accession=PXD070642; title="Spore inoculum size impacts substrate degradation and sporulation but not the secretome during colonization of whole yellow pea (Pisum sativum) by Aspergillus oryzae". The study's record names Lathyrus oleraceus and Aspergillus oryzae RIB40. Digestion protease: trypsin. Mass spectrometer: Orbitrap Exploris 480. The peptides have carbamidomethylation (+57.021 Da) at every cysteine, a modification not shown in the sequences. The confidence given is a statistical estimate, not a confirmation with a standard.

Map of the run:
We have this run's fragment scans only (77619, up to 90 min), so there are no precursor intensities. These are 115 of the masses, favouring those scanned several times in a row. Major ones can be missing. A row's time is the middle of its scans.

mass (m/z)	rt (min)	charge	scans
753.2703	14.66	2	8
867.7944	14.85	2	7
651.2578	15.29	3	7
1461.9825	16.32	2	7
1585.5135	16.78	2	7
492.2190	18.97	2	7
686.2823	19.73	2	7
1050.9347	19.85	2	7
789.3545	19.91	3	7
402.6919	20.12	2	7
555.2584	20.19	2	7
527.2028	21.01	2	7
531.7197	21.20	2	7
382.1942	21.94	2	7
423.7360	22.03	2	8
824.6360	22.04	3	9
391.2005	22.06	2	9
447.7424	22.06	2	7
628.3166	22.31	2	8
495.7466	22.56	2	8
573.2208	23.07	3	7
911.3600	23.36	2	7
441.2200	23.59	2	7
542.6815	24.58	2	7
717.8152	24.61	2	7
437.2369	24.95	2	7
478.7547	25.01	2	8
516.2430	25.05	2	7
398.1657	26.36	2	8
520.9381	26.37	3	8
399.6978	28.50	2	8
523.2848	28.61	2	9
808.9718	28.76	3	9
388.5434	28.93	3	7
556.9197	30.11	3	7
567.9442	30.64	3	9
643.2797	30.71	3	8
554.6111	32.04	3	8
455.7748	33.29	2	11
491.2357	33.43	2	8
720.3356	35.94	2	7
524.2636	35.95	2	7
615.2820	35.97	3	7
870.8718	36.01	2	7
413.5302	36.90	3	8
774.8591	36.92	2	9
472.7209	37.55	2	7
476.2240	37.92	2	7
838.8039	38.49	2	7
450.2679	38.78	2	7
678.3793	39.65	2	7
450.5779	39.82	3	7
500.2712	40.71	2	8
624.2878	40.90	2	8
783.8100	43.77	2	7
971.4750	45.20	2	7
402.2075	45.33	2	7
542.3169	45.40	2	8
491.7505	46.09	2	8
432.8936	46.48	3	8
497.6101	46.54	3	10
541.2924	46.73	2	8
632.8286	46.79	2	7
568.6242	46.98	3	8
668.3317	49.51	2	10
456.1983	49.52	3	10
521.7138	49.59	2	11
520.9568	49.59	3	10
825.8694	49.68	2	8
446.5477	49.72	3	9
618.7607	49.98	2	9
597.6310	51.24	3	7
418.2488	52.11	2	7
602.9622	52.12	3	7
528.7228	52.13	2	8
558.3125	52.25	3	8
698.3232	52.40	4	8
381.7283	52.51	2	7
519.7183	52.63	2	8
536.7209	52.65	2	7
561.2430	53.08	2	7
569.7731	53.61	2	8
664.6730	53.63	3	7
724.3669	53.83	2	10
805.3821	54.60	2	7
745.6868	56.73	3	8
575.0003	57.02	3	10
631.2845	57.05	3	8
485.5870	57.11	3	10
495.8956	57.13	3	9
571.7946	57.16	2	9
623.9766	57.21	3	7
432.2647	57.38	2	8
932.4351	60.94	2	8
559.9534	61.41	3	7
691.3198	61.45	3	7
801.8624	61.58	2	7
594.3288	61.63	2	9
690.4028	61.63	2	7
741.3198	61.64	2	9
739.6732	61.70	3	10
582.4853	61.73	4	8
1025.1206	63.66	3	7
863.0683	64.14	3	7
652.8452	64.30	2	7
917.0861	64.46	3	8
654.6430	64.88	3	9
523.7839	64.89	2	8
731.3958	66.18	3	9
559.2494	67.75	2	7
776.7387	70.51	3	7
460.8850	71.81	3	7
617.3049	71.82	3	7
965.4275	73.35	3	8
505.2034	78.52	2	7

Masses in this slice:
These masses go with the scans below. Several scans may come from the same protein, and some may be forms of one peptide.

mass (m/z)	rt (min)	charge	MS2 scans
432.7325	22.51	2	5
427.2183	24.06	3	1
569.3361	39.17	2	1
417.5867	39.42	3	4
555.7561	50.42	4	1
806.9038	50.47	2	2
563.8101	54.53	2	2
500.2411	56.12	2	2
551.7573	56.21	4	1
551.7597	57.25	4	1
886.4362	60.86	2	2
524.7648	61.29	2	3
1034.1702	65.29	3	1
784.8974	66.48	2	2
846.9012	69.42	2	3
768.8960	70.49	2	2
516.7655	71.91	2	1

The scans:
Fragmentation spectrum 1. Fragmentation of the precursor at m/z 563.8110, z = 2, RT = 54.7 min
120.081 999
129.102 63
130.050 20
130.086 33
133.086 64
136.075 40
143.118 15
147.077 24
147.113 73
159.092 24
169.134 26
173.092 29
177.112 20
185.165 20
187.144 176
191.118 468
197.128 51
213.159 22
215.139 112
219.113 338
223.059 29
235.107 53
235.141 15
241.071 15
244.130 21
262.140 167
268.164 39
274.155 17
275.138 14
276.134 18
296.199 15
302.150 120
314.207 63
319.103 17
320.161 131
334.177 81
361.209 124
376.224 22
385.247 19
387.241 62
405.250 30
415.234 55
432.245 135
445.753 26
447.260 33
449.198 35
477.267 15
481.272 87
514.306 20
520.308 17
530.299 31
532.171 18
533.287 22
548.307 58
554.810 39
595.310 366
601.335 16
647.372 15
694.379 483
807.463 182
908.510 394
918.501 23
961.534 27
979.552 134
Assigned peaks: 147.113 (y(1) +K); 262.140 (y(2) +D); 361.209 (y(3) +V); 432.245 (y(4) +A); 595.310 (y(5) +Y); 694.379 (y(6) +V); 807.463 (y(7) +L); 908.510 (y(8) +T); 979.552 (y(9) +A); 219.113 (b(2) +FA); 320.161 (b(3) +T); 129.102 (y(1)-H2O); 130.086 (y(1)-NH3); 244.130 (y(2)-H2O); 445.753 (y(8)-H2O^2+); 961.534 (y(9)-H2O); 481.272 (y(9)-H2O^2+); 302.150 (b(3)-H2O); 415.234 (b(4)-H2O); 514.306 (b(5)-H2O); 191.118 (a(2)); 554.810 (precursor-H2O^2+); 173.092 (int(AT)); 185.165 (int(LV-CO)); 187.144 (int(TL-CO)); 197.128 (int(TL-H2O)); 213.159 (int(LV)); 215.139 (int(TL)); 235.107 (int(YA)); 296.199 (int(TLV-H2O)); 314.207 (int(TLV)); 334.177 (int(VYA)); 376.224 (int(LVY)); 385.247 (int(ATLV)); 447.260 (int(LVYA)); 120.081 (imm F); 136.075 (imm Y)
Peptide: FATLVYAVDK - 0.99
Protein: glucan endo-1,3-beta-D-glucosidase (AO090003000923, Q2UK76)

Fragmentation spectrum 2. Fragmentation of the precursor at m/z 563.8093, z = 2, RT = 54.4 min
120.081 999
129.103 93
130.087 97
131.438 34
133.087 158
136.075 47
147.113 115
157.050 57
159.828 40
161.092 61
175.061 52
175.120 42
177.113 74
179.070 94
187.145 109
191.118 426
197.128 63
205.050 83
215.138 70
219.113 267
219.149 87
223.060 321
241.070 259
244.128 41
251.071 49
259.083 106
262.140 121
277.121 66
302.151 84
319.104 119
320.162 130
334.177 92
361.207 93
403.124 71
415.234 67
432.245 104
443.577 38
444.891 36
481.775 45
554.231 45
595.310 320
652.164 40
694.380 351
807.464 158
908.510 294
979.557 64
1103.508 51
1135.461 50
Same precursor as scan 1 and at about the same time. The peaks in common include scan 1's y(2), y(3), y(4), y(5), y(6), y(7), y(8) and y(9).
Assigned peaks: 147.113 (y(1) +K); 262.140 (y(2) +D); 361.207 (y(3) +V); 432.245 (y(4) +A); 595.310 (y(5) +Y); 694.380 (y(6) +V); 807.464 (y(7) +L); 908.510 (y(8) +T); 979.557 (y(9) +A); 219.113 (b(2) +FA); 320.162 (b(3) +T); 129.103 (y(1)-H2O); 130.087 (y(1)-NH3); 244.128 (y(2)-H2O); 302.151 (b(3)-H2O); 415.234 (b(4)-H2O); 191.118 (a(2)); 187.145 (int(TL-CO)); 197.128 (int(TL-H2O)); 215.138 (int(TL)); 334.177 (int(VYA)); 120.081 (imm F); 136.075 (imm Y)
Peptide: FATLVYAVDK - 0.99
Protein: glucan endo-1,3-beta-D-glucosidase (AO090003000923, Q2UK76)

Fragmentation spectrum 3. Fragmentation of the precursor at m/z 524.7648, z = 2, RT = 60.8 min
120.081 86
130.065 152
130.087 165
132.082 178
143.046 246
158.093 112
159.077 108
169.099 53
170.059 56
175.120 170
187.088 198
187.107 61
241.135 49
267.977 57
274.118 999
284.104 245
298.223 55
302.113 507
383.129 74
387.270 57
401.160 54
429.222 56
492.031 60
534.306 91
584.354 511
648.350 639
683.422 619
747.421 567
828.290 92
Assigned peaks: 175.120 (y(1) +R); 387.270 (y(3) +LV); 534.306 (y(4) +M[Oxidation]); 648.350 (y(5) +N); 747.421 (y(6) +V); 302.113 (b(2) +DW); 158.093 (y(1)-NH3); 584.354 (y(5)-CH4SO); 683.422 (y(6)-CH4SO); 284.104 (b(2)-H2O); 274.118 (a(2))
Peptide: DWVNM[Oxidation]LVR - 0.99
Protein: glucan endo-1,3-beta-D-glucosidase (AO090003000923, Q2UK76)

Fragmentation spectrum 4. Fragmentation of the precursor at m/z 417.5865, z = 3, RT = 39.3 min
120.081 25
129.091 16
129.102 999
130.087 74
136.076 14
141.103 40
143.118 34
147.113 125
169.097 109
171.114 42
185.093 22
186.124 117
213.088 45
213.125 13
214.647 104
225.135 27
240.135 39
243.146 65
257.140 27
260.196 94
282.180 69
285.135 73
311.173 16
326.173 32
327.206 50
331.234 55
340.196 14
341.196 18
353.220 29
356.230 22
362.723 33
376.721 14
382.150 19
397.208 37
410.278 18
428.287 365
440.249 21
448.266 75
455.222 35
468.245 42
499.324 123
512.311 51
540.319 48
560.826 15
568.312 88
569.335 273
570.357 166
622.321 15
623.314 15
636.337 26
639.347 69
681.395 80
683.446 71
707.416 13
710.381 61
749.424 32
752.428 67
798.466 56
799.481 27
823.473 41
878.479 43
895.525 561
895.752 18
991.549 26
Assigned peaks: 147.113 (y(1) +K); 260.196 (y(2) +L); 331.234 (y(3) +A); 428.287 (y(4) +P); 214.647 (y(4)^2+); 499.324 (y(5) +A); 570.357 (y(6) +A); 683.446 (y(7) +L); 798.466 (y(8) +D); 895.525 (y(9) +P); 448.266 (y(9)^2+); 512.311 (y(10)^2+ +K); 569.335 (y(12)^2+ +GG); 171.114 (b(2) +LG); 356.230 (b(4) +GK); 568.312 (b(6) +PD); 681.395 (b(7) +L); 341.196 (b(7)^2+); 752.428 (b(8) +A); 376.721 (b(8)^2+); 823.473 (b(9) +A); 991.549 (b(11) +PA); 129.102 (y(1)-H2O); 130.087 (y(1)-NH3); 410.278 (y(4)-H2O); 560.826 (y(12)-NH3^2+); 143.118 (a(2)); 141.103 (int(AP-CO)); 169.097 (int(AP)); 185.093 (int(PD-CO)); 186.124 (int(GK)); 213.088 (int(PD)); 240.135 (int(AAP)); 243.146 (int(GGK)); 282.180 (int(PAL)); 311.173 (int(AAPA)); 326.173 (int(PDL)); 340.196 (int(GGKP)); 353.220 (int(LAAP)); 397.208 (int(PDLA)); 468.245 (int(PDLAA))
Peptide: LGGKPDLAAPALK - 0.99
Protein: glucan endo-1,3-beta-D-glucosidase (AO090003000923, Q2UK76)

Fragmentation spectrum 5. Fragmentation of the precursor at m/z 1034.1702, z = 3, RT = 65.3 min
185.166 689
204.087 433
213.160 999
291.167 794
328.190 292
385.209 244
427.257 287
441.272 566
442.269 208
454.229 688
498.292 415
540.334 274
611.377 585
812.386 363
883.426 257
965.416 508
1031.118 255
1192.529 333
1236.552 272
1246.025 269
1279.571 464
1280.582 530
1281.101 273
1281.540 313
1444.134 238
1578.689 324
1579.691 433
Assigned peaks: 291.167 (y(3) +SGK); 454.229 (y(4) +Y); 965.416 (y(8)); 1192.529 (y(10) +NL); 1279.571 (y(11) +S); 1578.689 (y(14) +GNQ); 1280.582 (y(23)^2+); 213.160 (b(2) +VI); 441.272 (b(4) +ID); 540.334 (b(5) +V); 611.377 (b(6) +A); 1236.552 (y(22)-NH3^2+); 185.166 (a(2)); 1579.691 (y(14) 13C)
Peptide: VIIDVAPTELQQDVGNQSNLNSM[Oxidation]YYSGK as its M+1 isotope - 0.90
Protein: glucan endo-1,3-beta-D-glucosidase (AO090003000923, Q2UK76)

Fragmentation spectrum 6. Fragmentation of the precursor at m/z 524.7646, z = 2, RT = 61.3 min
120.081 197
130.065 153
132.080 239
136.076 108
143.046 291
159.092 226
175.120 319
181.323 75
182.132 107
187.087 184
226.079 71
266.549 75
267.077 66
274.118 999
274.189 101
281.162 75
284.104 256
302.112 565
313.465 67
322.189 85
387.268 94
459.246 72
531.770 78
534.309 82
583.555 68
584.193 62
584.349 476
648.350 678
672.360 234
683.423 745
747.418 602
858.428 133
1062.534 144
The same precursor as scan 3. Recurring here: that scan's b(2), y(1), y(3), y(4), y(5) and y(6).
Assigned peaks: 175.120 (y(1) +R); 274.189 (y(2) +V); 387.268 (y(3) +L); 534.309 (y(4) +M[Oxidation]); 648.350 (y(5) +N); 747.418 (y(6) +V); 302.112 (b(2) +DW); 584.349 (y(5)-CH4SO); 683.423 (y(6)-CH4SO); 284.104 (b(2)-H2O); 274.118 (a(2)); 159.092 (imm W)
Peptide: DWVNM[Oxidation]LVR - 0.99
Protein: glucan endo-1,3-beta-D-glucosidase (AO090003000923, Q2UK76)

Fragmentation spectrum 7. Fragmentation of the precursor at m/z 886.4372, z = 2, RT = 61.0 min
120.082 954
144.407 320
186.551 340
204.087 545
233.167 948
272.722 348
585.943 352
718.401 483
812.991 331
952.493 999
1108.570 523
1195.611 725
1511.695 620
Assigned peaks: 718.401 (y(6)); 952.493 (y(8) +YA); 1108.570 (y(10) +GV); 1195.611 (y(11) +S); 1511.695 (y(14) +DNS); 233.167 (a(2)); 120.082 (imm F)
Peptide: LFDNSSGVYATQGWVK - 0.90
Protein: glucan endo-1,3-beta-D-glucosidase (AO090003000923, Q2UK76)

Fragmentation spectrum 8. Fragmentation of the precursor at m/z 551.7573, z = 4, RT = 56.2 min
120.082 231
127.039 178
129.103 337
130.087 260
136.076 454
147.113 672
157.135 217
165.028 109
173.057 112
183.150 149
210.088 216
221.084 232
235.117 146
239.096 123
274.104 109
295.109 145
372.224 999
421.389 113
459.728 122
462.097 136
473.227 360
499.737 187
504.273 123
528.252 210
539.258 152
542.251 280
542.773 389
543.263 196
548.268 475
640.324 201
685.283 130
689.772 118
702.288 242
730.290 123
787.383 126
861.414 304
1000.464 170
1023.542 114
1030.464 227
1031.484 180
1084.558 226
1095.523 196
Assigned peaks: 147.113 (y(1) +K); 861.414 (y(7)); 499.737 (y(8)^2+ +H); 1095.523 (y(9) +P); 548.268 (y(9)^2+); 640.324 (y(11)^2+ +AL); 787.383 (y(13)^2+ +MY); 173.057 (b(2) +DG); 274.104 (b(3) +T); 129.103 (y(1)-H2O); 130.087 (y(1)-NH3); 539.258 (y(9)-H2O^2+); 120.082 (imm F); 136.076 (imm Y)
Peptide: DGTPLM[Oxidation]MYALPHHVESFDK - 0.80; DGTPLMM[Oxidation]YALPHHVESFDK - 0.05
The site of the modification is ambiguous.
Protein: glucan endo-1,3-beta-D-glucosidase (AO090003000923, Q2UK76)

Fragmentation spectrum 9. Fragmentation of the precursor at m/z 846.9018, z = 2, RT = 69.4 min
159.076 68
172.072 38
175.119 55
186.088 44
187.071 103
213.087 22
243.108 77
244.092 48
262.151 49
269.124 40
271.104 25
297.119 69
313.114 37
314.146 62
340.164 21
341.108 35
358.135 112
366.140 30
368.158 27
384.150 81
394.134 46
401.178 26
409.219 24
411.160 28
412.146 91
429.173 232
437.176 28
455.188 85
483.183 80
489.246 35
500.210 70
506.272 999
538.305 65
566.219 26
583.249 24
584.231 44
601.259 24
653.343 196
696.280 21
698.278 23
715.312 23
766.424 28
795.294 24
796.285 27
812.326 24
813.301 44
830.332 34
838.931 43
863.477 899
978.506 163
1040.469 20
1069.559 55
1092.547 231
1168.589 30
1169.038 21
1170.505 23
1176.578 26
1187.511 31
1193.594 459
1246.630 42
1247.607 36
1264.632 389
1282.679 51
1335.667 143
Assigned peaks: 175.119 (y(1) +R); 262.151 (y(2) +S); 409.219 (y(3) +F); 506.272 (y(4) +P); 653.343 (y(5) +F); 766.424 (y(6) +L); 863.477 (y(7) +P); 978.506 (y(8) +D); 1092.547 (y(9) +N); 1193.594 (y(10) +T); 1264.632 (y(11) +A); 1335.667 (y(12) +A); 187.071 (b(2) +DA); 244.092 (b(3) +G); 358.135 (b(4) +N); 429.173 (b(5) +A); 500.210 (b(6) +A); 601.259 (b(7) +T); 830.332 (b(9) +ND); 1040.469 (b(11) +PL); 489.246 (y(4)-NH3); 1176.578 (y(10)-NH3); 1246.630 (y(11)-H2O); 1247.607 (y(11)-NH3); 341.108 (b(4)-NH3); 411.160 (b(5)-H2O); 412.146 (b(5)-NH3); 483.183 (b(6)-NH3); 583.249 (b(7)-H2O); 584.231 (b(7)-NH3); 698.278 (b(8)-NH3); 813.301 (b(9)-NH3); 1170.505 (b(12)-NH3); 159.076 (a(2)); 401.178 (a(5)); 172.072 (int(GN)); 186.088 (int(NA)); 213.087 (int(DP)); 243.108 (int(AGN)); 314.146 (int(AGNA))
Peptide: DAGNAATNDPLFPFSR - 0.99
Protein: glucan endo-1,3-beta-D-glucosidase (AO090003000923, Q2UK76)

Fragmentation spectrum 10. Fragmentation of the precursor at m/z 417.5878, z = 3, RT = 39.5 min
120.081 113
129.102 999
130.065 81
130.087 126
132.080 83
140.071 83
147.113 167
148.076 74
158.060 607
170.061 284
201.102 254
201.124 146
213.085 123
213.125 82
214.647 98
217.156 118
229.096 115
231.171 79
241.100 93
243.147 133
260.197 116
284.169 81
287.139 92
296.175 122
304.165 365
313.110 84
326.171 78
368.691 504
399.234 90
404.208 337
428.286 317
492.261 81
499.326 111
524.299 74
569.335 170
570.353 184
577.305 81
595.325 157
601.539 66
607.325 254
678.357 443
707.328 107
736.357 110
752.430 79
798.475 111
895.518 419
The same precursor as scan 4 and at about the same time. Shared peaks include that scan's y(2), y(4), y(4)^2+, y(5), y(6), y(8), y(9) and y(12)^2+.
Assigned peaks: 147.113 (y(1) +K); 260.197 (y(2) +L); 428.286 (y(4) +PA); 214.647 (y(4)^2+); 499.326 (y(5) +A); 570.353 (y(6) +A); 798.475 (y(8) +DL); 895.518 (y(9) +P); 569.335 (y(12)^2+ +GGK); 752.430 (b(8)); 129.102 (y(1)-H2O); 130.087 (y(1)-NH3); 243.147 (int(GGK)); 326.171 (int(PDL))
Peptide: LGGKPDLAAPALK - 0.99
Protein: glucan endo-1,3-beta-D-glucosidase (AO090003000923, Q2UK76)

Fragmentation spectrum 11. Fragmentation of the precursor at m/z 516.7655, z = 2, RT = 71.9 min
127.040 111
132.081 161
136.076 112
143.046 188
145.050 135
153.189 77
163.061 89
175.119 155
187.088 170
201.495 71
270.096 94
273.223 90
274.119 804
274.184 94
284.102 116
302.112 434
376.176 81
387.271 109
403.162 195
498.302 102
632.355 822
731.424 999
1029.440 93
Compared with scan 6, this peptide measures about 16.00 Da lighter. Recurring here: scan 6's b(2), y(1), y(2) and y(3). Moved by the same mass: scan 6's y(5) to 632.355, y(6) to 731.424.
Assigned peaks: 175.119 (y(1) +R); 274.184 (y(2) +V); 387.271 (y(3) +L); 632.355 (y(5) +NM); 731.424 (y(6) +V); 302.112 (b(2) +DW); 284.102 (b(2)-H2O); 274.119 (a(2))
Peptide: DWVNMLVR - 0.98
Protein: glucan endo-1,3-beta-D-glucosidase (AO090003000923, Q2UK76)

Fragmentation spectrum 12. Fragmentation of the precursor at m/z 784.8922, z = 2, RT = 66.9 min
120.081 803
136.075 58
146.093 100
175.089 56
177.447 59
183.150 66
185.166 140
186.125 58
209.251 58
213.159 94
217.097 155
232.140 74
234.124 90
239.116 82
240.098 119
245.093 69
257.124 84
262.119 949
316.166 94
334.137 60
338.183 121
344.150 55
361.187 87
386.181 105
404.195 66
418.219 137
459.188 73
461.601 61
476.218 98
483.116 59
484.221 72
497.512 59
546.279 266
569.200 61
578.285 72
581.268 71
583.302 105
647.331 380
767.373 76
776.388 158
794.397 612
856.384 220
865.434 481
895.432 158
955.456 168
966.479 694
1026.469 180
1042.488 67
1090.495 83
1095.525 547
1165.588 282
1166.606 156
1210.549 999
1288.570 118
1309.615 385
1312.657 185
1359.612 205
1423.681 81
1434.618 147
Assigned peaks: 578.285 (y(4)); 856.384 (y(6) +YD); 955.456 (y(7) +V); 1165.588 (y(9) +PL); 583.302 (y(9)^2+); 1312.657 (y(10) +F); 257.124 (b(2) +QQ); 404.195 (b(3) +F); 1423.681 (y(11)-NH3); 239.116 (b(2)-H2O); 240.098 (b(2)-NH3); 386.181 (b(3)-H2O); 484.221 (b(4)-NH3); 776.388 (precursor-NH3^2+); 120.081 (imm F); 136.075 (imm Y)
Peptide: QQFPLVYDNVW[Dioxidation]K - 0.30; something unlisted - 0.70
Protein: glucan endo-1,3-beta-D-glucosidase (AO090003000923, Q2UK76), if the peptide is right

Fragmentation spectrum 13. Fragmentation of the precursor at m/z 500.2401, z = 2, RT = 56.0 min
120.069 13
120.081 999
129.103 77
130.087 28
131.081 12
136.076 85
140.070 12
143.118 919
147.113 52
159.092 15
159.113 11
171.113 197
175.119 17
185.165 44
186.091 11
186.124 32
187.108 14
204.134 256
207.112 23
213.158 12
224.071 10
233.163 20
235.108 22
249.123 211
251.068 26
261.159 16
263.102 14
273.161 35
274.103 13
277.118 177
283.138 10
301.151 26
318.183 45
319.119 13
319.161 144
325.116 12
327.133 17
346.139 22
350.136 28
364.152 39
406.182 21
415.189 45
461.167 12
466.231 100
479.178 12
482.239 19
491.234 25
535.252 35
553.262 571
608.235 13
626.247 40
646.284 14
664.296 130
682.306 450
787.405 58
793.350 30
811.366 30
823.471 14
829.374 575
Assigned peaks: 147.113 (y(1) +K); 204.134 (y(2) +G); 319.161 (y(3) +D); 466.231 (y(4) +F); 553.262 (y(5) +S); 682.306 (y(6) +E); 829.374 (y(7) +F); 415.189 (y(7)^2+); 171.113 (b(2) +GL); 318.183 (b(3) +F); 129.103 (y(1)-H2O); 130.087 (y(1)-NH3); 186.124 (y(2)-H2O); 187.108 (y(2)-NH3); 301.151 (y(3)-H2O); 535.252 (y(5)-H2O); 664.296 (y(6)-H2O); 811.366 (y(7)-H2O); 406.182 (y(7)-H2O^2+); 143.118 (a(2)); 491.234 (precursor-H2O^2+); 207.112 (int(SF-CO)); 233.163 (int(LF-CO)); 235.108 (int(SF)); 249.123 (int(FE-CO)); 261.159 (int(LF)); 263.102 (int(FD)); 277.118 (int(FE)); 346.139 (int(FES-H2O)); 350.136 (int(SFD)); 364.152 (int(FES)); 479.178 (int(ESFD)); 120.081 (imm F)
Peptide: GLFESFDGK - 0.99
Protein: glucan endo-1,3-beta-D-glucosidase (AO090003000923, Q2UK76)

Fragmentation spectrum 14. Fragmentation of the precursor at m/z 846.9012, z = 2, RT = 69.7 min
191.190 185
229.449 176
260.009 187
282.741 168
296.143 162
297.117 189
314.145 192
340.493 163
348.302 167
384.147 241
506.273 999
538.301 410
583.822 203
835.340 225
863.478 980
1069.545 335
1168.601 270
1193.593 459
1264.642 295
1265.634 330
The same precursor as scan 9 and at about the same time. The peaks in common include scan 9's y(4), y(7), y(10) and y(11).
Assigned peaks: 506.273 (y(4)); 863.478 (y(7) +PLF); 1193.593 (y(10) +TND); 1264.642 (y(11) +A); 314.145 (int(AGNA))
Peptide: DAGNAATNDPLFPFSR - 0.90
Protein: glucan endo-1,3-beta-D-glucosidase (AO090003000923, Q2UK76)

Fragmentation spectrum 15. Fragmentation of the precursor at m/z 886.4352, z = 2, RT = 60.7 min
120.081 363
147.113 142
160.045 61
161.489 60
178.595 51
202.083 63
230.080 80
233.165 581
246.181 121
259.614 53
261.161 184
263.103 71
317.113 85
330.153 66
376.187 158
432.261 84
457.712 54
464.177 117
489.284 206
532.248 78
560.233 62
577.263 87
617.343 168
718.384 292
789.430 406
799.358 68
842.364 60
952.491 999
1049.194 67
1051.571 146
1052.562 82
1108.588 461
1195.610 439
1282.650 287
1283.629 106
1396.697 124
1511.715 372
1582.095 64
The same precursor as scan 7 and at about the same time. Recurring here: that scan's y(6), y(8), y(10), y(11) and y(14).
Assigned peaks: 147.113 (y(1) +K); 246.181 (y(2) +V); 432.261 (y(3) +W); 489.284 (y(4) +G); 617.343 (y(5) +Q); 718.384 (y(6) +T); 789.430 (y(7) +A); 952.491 (y(8) +Y); 1051.571 (y(9) +V); 1108.588 (y(10) +G); 1195.610 (y(11) +S); 1282.650 (y(12) +S); 1396.697 (y(13) +N); 1511.715 (y(14) +D); 261.161 (b(2) +LF); 376.187 (b(3) +D); 577.263 (b(5) +NS); 560.233 (b(5)-NH3); 233.165 (a(2)); 202.083 (int(NS)); 230.080 (int(DN)); 263.103 (int(FD)); 317.113 (int(DNS)); 464.177 (int(FDNS)); 120.081 (imm F)
Peptide: LFDNSSGVYATQGWVK - 0.99
Protein: glucan endo-1,3-beta-D-glucosidase (AO090003000923, Q2UK76)

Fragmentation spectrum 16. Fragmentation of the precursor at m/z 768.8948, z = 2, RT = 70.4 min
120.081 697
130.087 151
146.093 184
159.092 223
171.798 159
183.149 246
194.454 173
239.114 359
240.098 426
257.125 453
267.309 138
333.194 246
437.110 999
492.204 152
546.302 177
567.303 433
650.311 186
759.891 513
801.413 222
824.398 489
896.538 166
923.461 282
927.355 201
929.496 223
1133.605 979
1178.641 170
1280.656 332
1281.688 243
Assigned peaks: 333.194 (y(2) +WK); 546.302 (y(4) +NV); 824.398 (y(6) +YD); 923.461 (y(7) +V); 1133.605 (y(9) +PL); 567.303 (y(9)^2+); 1280.656 (y(10) +F); 257.125 (b(2) +QQ); 130.087 (y(1)-NH3); 239.114 (b(2)-H2O); 240.098 (b(2)-NH3); 759.891 (precursor-H2O^2+); 120.081 (imm F); 159.092 (imm W)
Peptide: QQFPLVYDNVWK - 0.99
Protein: glucan endo-1,3-beta-D-glucosidase (AO090003000923, Q2UK76)

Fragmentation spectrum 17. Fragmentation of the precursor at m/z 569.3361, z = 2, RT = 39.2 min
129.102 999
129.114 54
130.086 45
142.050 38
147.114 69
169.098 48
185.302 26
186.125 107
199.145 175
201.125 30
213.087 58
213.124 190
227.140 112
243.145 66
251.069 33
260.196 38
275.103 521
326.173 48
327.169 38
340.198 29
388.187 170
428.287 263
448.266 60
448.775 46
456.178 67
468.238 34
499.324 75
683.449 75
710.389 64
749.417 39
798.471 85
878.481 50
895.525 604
Relative to scan 4, this peptide measures about 113.08 Da lighter. Recurring here: that scan's y(1), y(2), y(4), y(5), y(7), y(8), y(9) and y(9)^2+. Shifted by that mass: that scan's b(4) to 243.145 (b(3) here), b(9) to 710.389 (b(8) here), b(11) to 878.481 (b(10) here).
Assigned peaks: 147.114 (y(1) +K); 260.196 (y(2) +L); 428.287 (y(4) +PA); 499.324 (y(5) +A); 683.449 (y(7) +LA); 798.471 (y(8) +D); 895.525 (y(9) +P); 448.266 (y(9)^2+); 243.145 (b(3) +GGK); 340.198 (b(4) +P); 710.389 (b(8)); 878.481 (b(10) +PA); 129.102 (y(1)-H2O); 130.086 (y(1)-NH3); 326.173 (int(PDL))
Peptide: GGKPDLAAPALK - 0.99
Protein: glucan endo-1,3-beta-D-glucosidase (AO090003000923, Q2UK76)

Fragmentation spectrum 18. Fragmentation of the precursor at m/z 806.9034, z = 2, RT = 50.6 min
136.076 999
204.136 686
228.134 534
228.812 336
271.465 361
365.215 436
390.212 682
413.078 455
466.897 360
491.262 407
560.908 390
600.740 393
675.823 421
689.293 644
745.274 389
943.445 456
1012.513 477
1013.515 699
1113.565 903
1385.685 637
Assigned peaks: 204.136 (y(2) +GK); 390.212 (y(3) +W); 491.262 (y(4) +T); 1012.513 (y(9)); 1113.565 (y(10) +T); 1385.685 (y(13) +SGQ); 228.134 (b(3) +GAV); 136.076 (imm Y)
Peptide: GAVSGQTGTYSLTWGK - 0.90
Protein: glucan endo-1,3-beta-D-glucosidase (AO090003000923, Q2UK76)

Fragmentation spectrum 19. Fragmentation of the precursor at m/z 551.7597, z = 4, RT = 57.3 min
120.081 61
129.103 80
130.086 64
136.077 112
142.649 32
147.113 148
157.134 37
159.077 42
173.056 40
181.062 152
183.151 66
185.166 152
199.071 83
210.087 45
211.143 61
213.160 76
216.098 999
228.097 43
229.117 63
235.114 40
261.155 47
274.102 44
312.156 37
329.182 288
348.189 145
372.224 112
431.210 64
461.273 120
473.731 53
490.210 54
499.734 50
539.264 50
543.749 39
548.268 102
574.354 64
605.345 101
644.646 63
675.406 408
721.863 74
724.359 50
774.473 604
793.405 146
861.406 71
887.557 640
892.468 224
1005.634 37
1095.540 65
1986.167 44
Assigned peaks: 147.113 (y(1) +K); 724.359 (y(6)); 861.406 (y(7) +H); 431.210 (y(7)^2+); 499.734 (y(8)^2+ +H); 1095.540 (y(9) +P); 548.268 (y(9)^2+); 721.863 (y(12)^2+ +YAL); 173.056 (b(2) +DG); 274.102 (b(3) +T); 129.103 (y(1)-H2O); 130.086 (y(1)-NH3); 539.264 (y(9)-H2O^2+); 120.081 (imm F); 136.077 (imm Y)
Peptide: DGTPLMM[Oxidation]YALPHHVESFDK - 0.50; DGTPLM[Oxidation]MYALPHHVESFDK - 0.40
The site of the modification is ambiguous.
Protein: glucan endo-1,3-beta-D-glucosidase (AO090003000923, Q2UK76)

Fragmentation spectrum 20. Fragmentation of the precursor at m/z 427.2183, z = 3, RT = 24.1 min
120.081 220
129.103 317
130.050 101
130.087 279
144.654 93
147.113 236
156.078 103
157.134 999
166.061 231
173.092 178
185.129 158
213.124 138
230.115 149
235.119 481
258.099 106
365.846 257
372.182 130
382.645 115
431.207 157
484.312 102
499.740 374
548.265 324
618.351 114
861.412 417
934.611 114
Assigned peaks: 147.113 (y(1) +K); 861.412 (y(7)); 431.207 (y(7)^2+); 499.740 (y(8)^2+ +H); 548.265 (y(9)^2+ +P); 365.846 (y(9)^3+); 185.129 (b(2) +AL); 129.103 (y(1)-H2O); 130.087 (y(1)-NH3); 157.134 (a(2)); 235.119 (int(PH)); 372.182 (int(PHH)); 120.081 (imm F)
Peptide: ALPHHVESFDK - 0.85; something unlisted - 0.15
Protein: glucan endo-1,3-beta-D-glucosidase (AO090003000923, Q2UK76)

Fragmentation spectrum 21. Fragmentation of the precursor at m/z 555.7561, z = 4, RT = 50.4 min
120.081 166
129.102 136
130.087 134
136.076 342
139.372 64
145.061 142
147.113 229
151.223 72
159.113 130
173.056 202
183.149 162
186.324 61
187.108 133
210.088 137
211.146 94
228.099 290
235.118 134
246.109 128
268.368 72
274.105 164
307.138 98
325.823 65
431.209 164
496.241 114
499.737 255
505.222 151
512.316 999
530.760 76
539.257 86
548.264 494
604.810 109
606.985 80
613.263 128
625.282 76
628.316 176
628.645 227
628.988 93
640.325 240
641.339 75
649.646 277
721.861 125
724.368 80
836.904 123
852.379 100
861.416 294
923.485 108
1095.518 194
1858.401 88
Relative to scan 20, the neutral mass is about 940.36 Da heavier. The peaks in common include that scan's y(1), y(7), y(7)^2+, y(8)^2+ and y(9)^2+.
Assigned peaks: 147.113 (y(1) +K); 496.241 (y(4) +SFD); 625.282 (y(5) +E); 861.416 (y(7) +HV); 431.209 (y(7)^2+); 499.737 (y(8)^2+ +H); 1095.518 (y(9) +P); 548.264 (y(9)^2+); 604.810 (y(10)^2+ +L); 640.325 (y(11)^2+ +A); 721.861 (y(12)^2+ +Y); 649.646 (y(16)^3+); 173.056 (b(2) +DG); 274.105 (b(3) +T); 129.102 (y(1)-H2O); 130.087 (y(1)-NH3); 539.257 (y(9)-H2O^2+); 613.263 (b(6)-H2O); 145.061 (a(2)); 246.109 (a(3)); 183.149 (int(PL-CO)); 211.146 (int(PL)); 235.118 (int(PH)); 120.081 (imm F); 136.076 (imm Y)
Peptide: DGTPLM[Oxidation]M[Oxidation]YALPHHVESFDK - 0.99
Protein: glucan endo-1,3-beta-D-glucosidase (AO090003000923, Q2UK76)

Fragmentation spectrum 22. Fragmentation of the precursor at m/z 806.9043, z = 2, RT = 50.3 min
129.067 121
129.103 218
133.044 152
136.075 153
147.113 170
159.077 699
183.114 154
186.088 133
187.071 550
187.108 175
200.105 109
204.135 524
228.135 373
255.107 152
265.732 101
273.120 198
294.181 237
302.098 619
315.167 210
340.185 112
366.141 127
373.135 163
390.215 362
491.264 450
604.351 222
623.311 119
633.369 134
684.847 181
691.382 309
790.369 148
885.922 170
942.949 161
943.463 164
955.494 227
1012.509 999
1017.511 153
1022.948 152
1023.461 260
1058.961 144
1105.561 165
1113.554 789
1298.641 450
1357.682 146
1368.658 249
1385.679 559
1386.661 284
The same precursor as scan 18 and at about the same time. Shared peaks include that scan's b(3), y(2), y(3), y(4), y(9), y(10) and y(13).
Assigned peaks: 147.113 (y(1) +K); 204.135 (y(2) +G); 390.215 (y(3) +W); 491.264 (y(4) +T); 604.351 (y(5) +L); 691.382 (y(6) +S); 955.494 (y(8) +TY); 1012.509 (y(9) +G); 1113.554 (y(10) +T); 1298.641 (y(12) +GQ); 1385.679 (y(13) +S); 129.067 (b(2) +GA); 228.135 (b(3) +V); 315.167 (b(4) +S); 129.103 (y(1)-H2O); 187.108 (y(2)-NH3); 1368.658 (y(13)-NH3); 159.077 (int(TG)); 186.088 (int(GQ)); 255.107 (int(SGQ-H2O)); 273.120 (int(SGQ)); 136.075 (imm Y)
Peptide: GAVSGQTGTYSLTWGK - 0.99
Protein: glucan endo-1,3-beta-D-glucosidase (AO090003000923, Q2UK76)

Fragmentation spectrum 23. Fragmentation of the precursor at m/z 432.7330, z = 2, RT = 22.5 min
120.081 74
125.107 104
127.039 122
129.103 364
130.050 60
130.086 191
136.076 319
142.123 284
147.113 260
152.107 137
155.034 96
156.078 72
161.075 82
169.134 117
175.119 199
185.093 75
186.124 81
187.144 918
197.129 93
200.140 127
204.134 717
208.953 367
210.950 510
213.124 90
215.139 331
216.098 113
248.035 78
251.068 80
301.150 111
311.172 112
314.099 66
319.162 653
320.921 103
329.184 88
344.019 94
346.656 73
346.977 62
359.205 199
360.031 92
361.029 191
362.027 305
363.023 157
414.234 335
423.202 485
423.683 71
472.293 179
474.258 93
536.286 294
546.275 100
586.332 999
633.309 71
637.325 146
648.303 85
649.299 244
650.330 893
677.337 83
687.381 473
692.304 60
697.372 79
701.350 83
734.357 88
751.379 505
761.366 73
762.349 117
Assigned peaks: 175.119 (y(1) +R); 423.202 (y(3) +TM[Oxidation]); 536.286 (y(4) +I); 650.330 (y(5) +N); 751.379 (y(6) +T); 215.139 (b(2) +LT); 329.184 (b(3) +N); 359.205 (y(3)-CH4SO); 586.332 (y(5)-CH4SO); 633.309 (y(5)-NH3); 687.381 (y(6)-CH4SO); 734.357 (y(6)-NH3); 197.129 (b(2)-H2O); 311.172 (b(3)-H2O); 187.144 (a(2))
Peptide: LTNITM[Oxidation]R - 0.99
Protein: glucan endo-1,3-beta-D-glucosidase (AO090003000923, Q2UK76)

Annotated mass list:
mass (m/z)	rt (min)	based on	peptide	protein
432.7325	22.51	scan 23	LTNITM[Oxidation]R	glucan endo-1,3-beta-D-glucosidase (Q2UK76)
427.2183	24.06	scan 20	ALPHHVESFDK	glucan endo-1,3-beta-D-glucosidase (Q2UK76)
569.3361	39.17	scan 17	GGKPDLAAPALK	glucan endo-1,3-beta-D-glucosidase (Q2UK76)
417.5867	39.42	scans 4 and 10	LGGKPDLAAPALK	glucan endo-1,3-beta-D-glucosidase (Q2UK76)
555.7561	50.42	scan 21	DGTPLM[Oxidation]M[Oxidation]YALPHHVESFDK	glucan endo-1,3-beta-D-glucosidase (Q2UK76)
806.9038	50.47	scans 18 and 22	GAVSGQTGTYSLTWGK	glucan endo-1,3-beta-D-glucosidase (Q2UK76)
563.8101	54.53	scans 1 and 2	FATLVYAVDK	glucan endo-1,3-beta-D-glucosidase (Q2UK76)
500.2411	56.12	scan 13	GLFESFDGK	glucan endo-1,3-beta-D-glucosidase (Q2UK76)
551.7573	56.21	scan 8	DGTPLM[Oxidation]MYALPHHVESFDK (site uncertain)	glucan endo-1,3-beta-D-glucosidase (Q2UK76)
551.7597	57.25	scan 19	DGTPLMM[Oxidation]YALPHHVESFDK (site uncertain)	glucan endo-1,3-beta-D-glucosidase (Q2UK76)
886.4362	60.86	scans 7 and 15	LFDNSSGVYATQGWVK	glucan endo-1,3-beta-D-glucosidase (Q2UK76)
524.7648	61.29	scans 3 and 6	DWVNM[Oxidation]LVR	glucan endo-1,3-beta-D-glucosidase (Q2UK76)
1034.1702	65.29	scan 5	VIIDVAPTELQQDVGNQSNLNSM[Oxidation]YYSGK as its M+1 isotope	glucan endo-1,3-beta-D-glucosidase (Q2UK76)
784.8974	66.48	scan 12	QQFPLVYDNVW[Dioxidation]K (only a guess)	glucan endo-1,3-beta-D-glucosidase (Q2UK76), if the peptide is right
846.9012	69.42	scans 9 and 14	DAGNAATNDPLFPFSR	glucan endo-1,3-beta-D-glucosidase (Q2UK76)
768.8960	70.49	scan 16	QQFPLVYDNVWK	glucan endo-1,3-beta-D-glucosidase (Q2UK76)
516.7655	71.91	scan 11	DWVNMLVR	glucan endo-1,3-beta-D-glucosidase (Q2UK76)

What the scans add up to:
- Scans 1, 2, 3, 4, 5, 6, 7, 8, 9, 10, 11, 13, 14, 15, 16, 17, 18, 19, 20, 21, 22 and 23: 13 peptides of glucan endo-1,3-beta-D-glucosidase (AO090003000923, Q2UK76). These scans cover residues 255-286, 292-310, 316-322, 370-397, 402-424, 438-449, 501-524 and 537-545 of its 736 residues. Scan 12 may belong here too.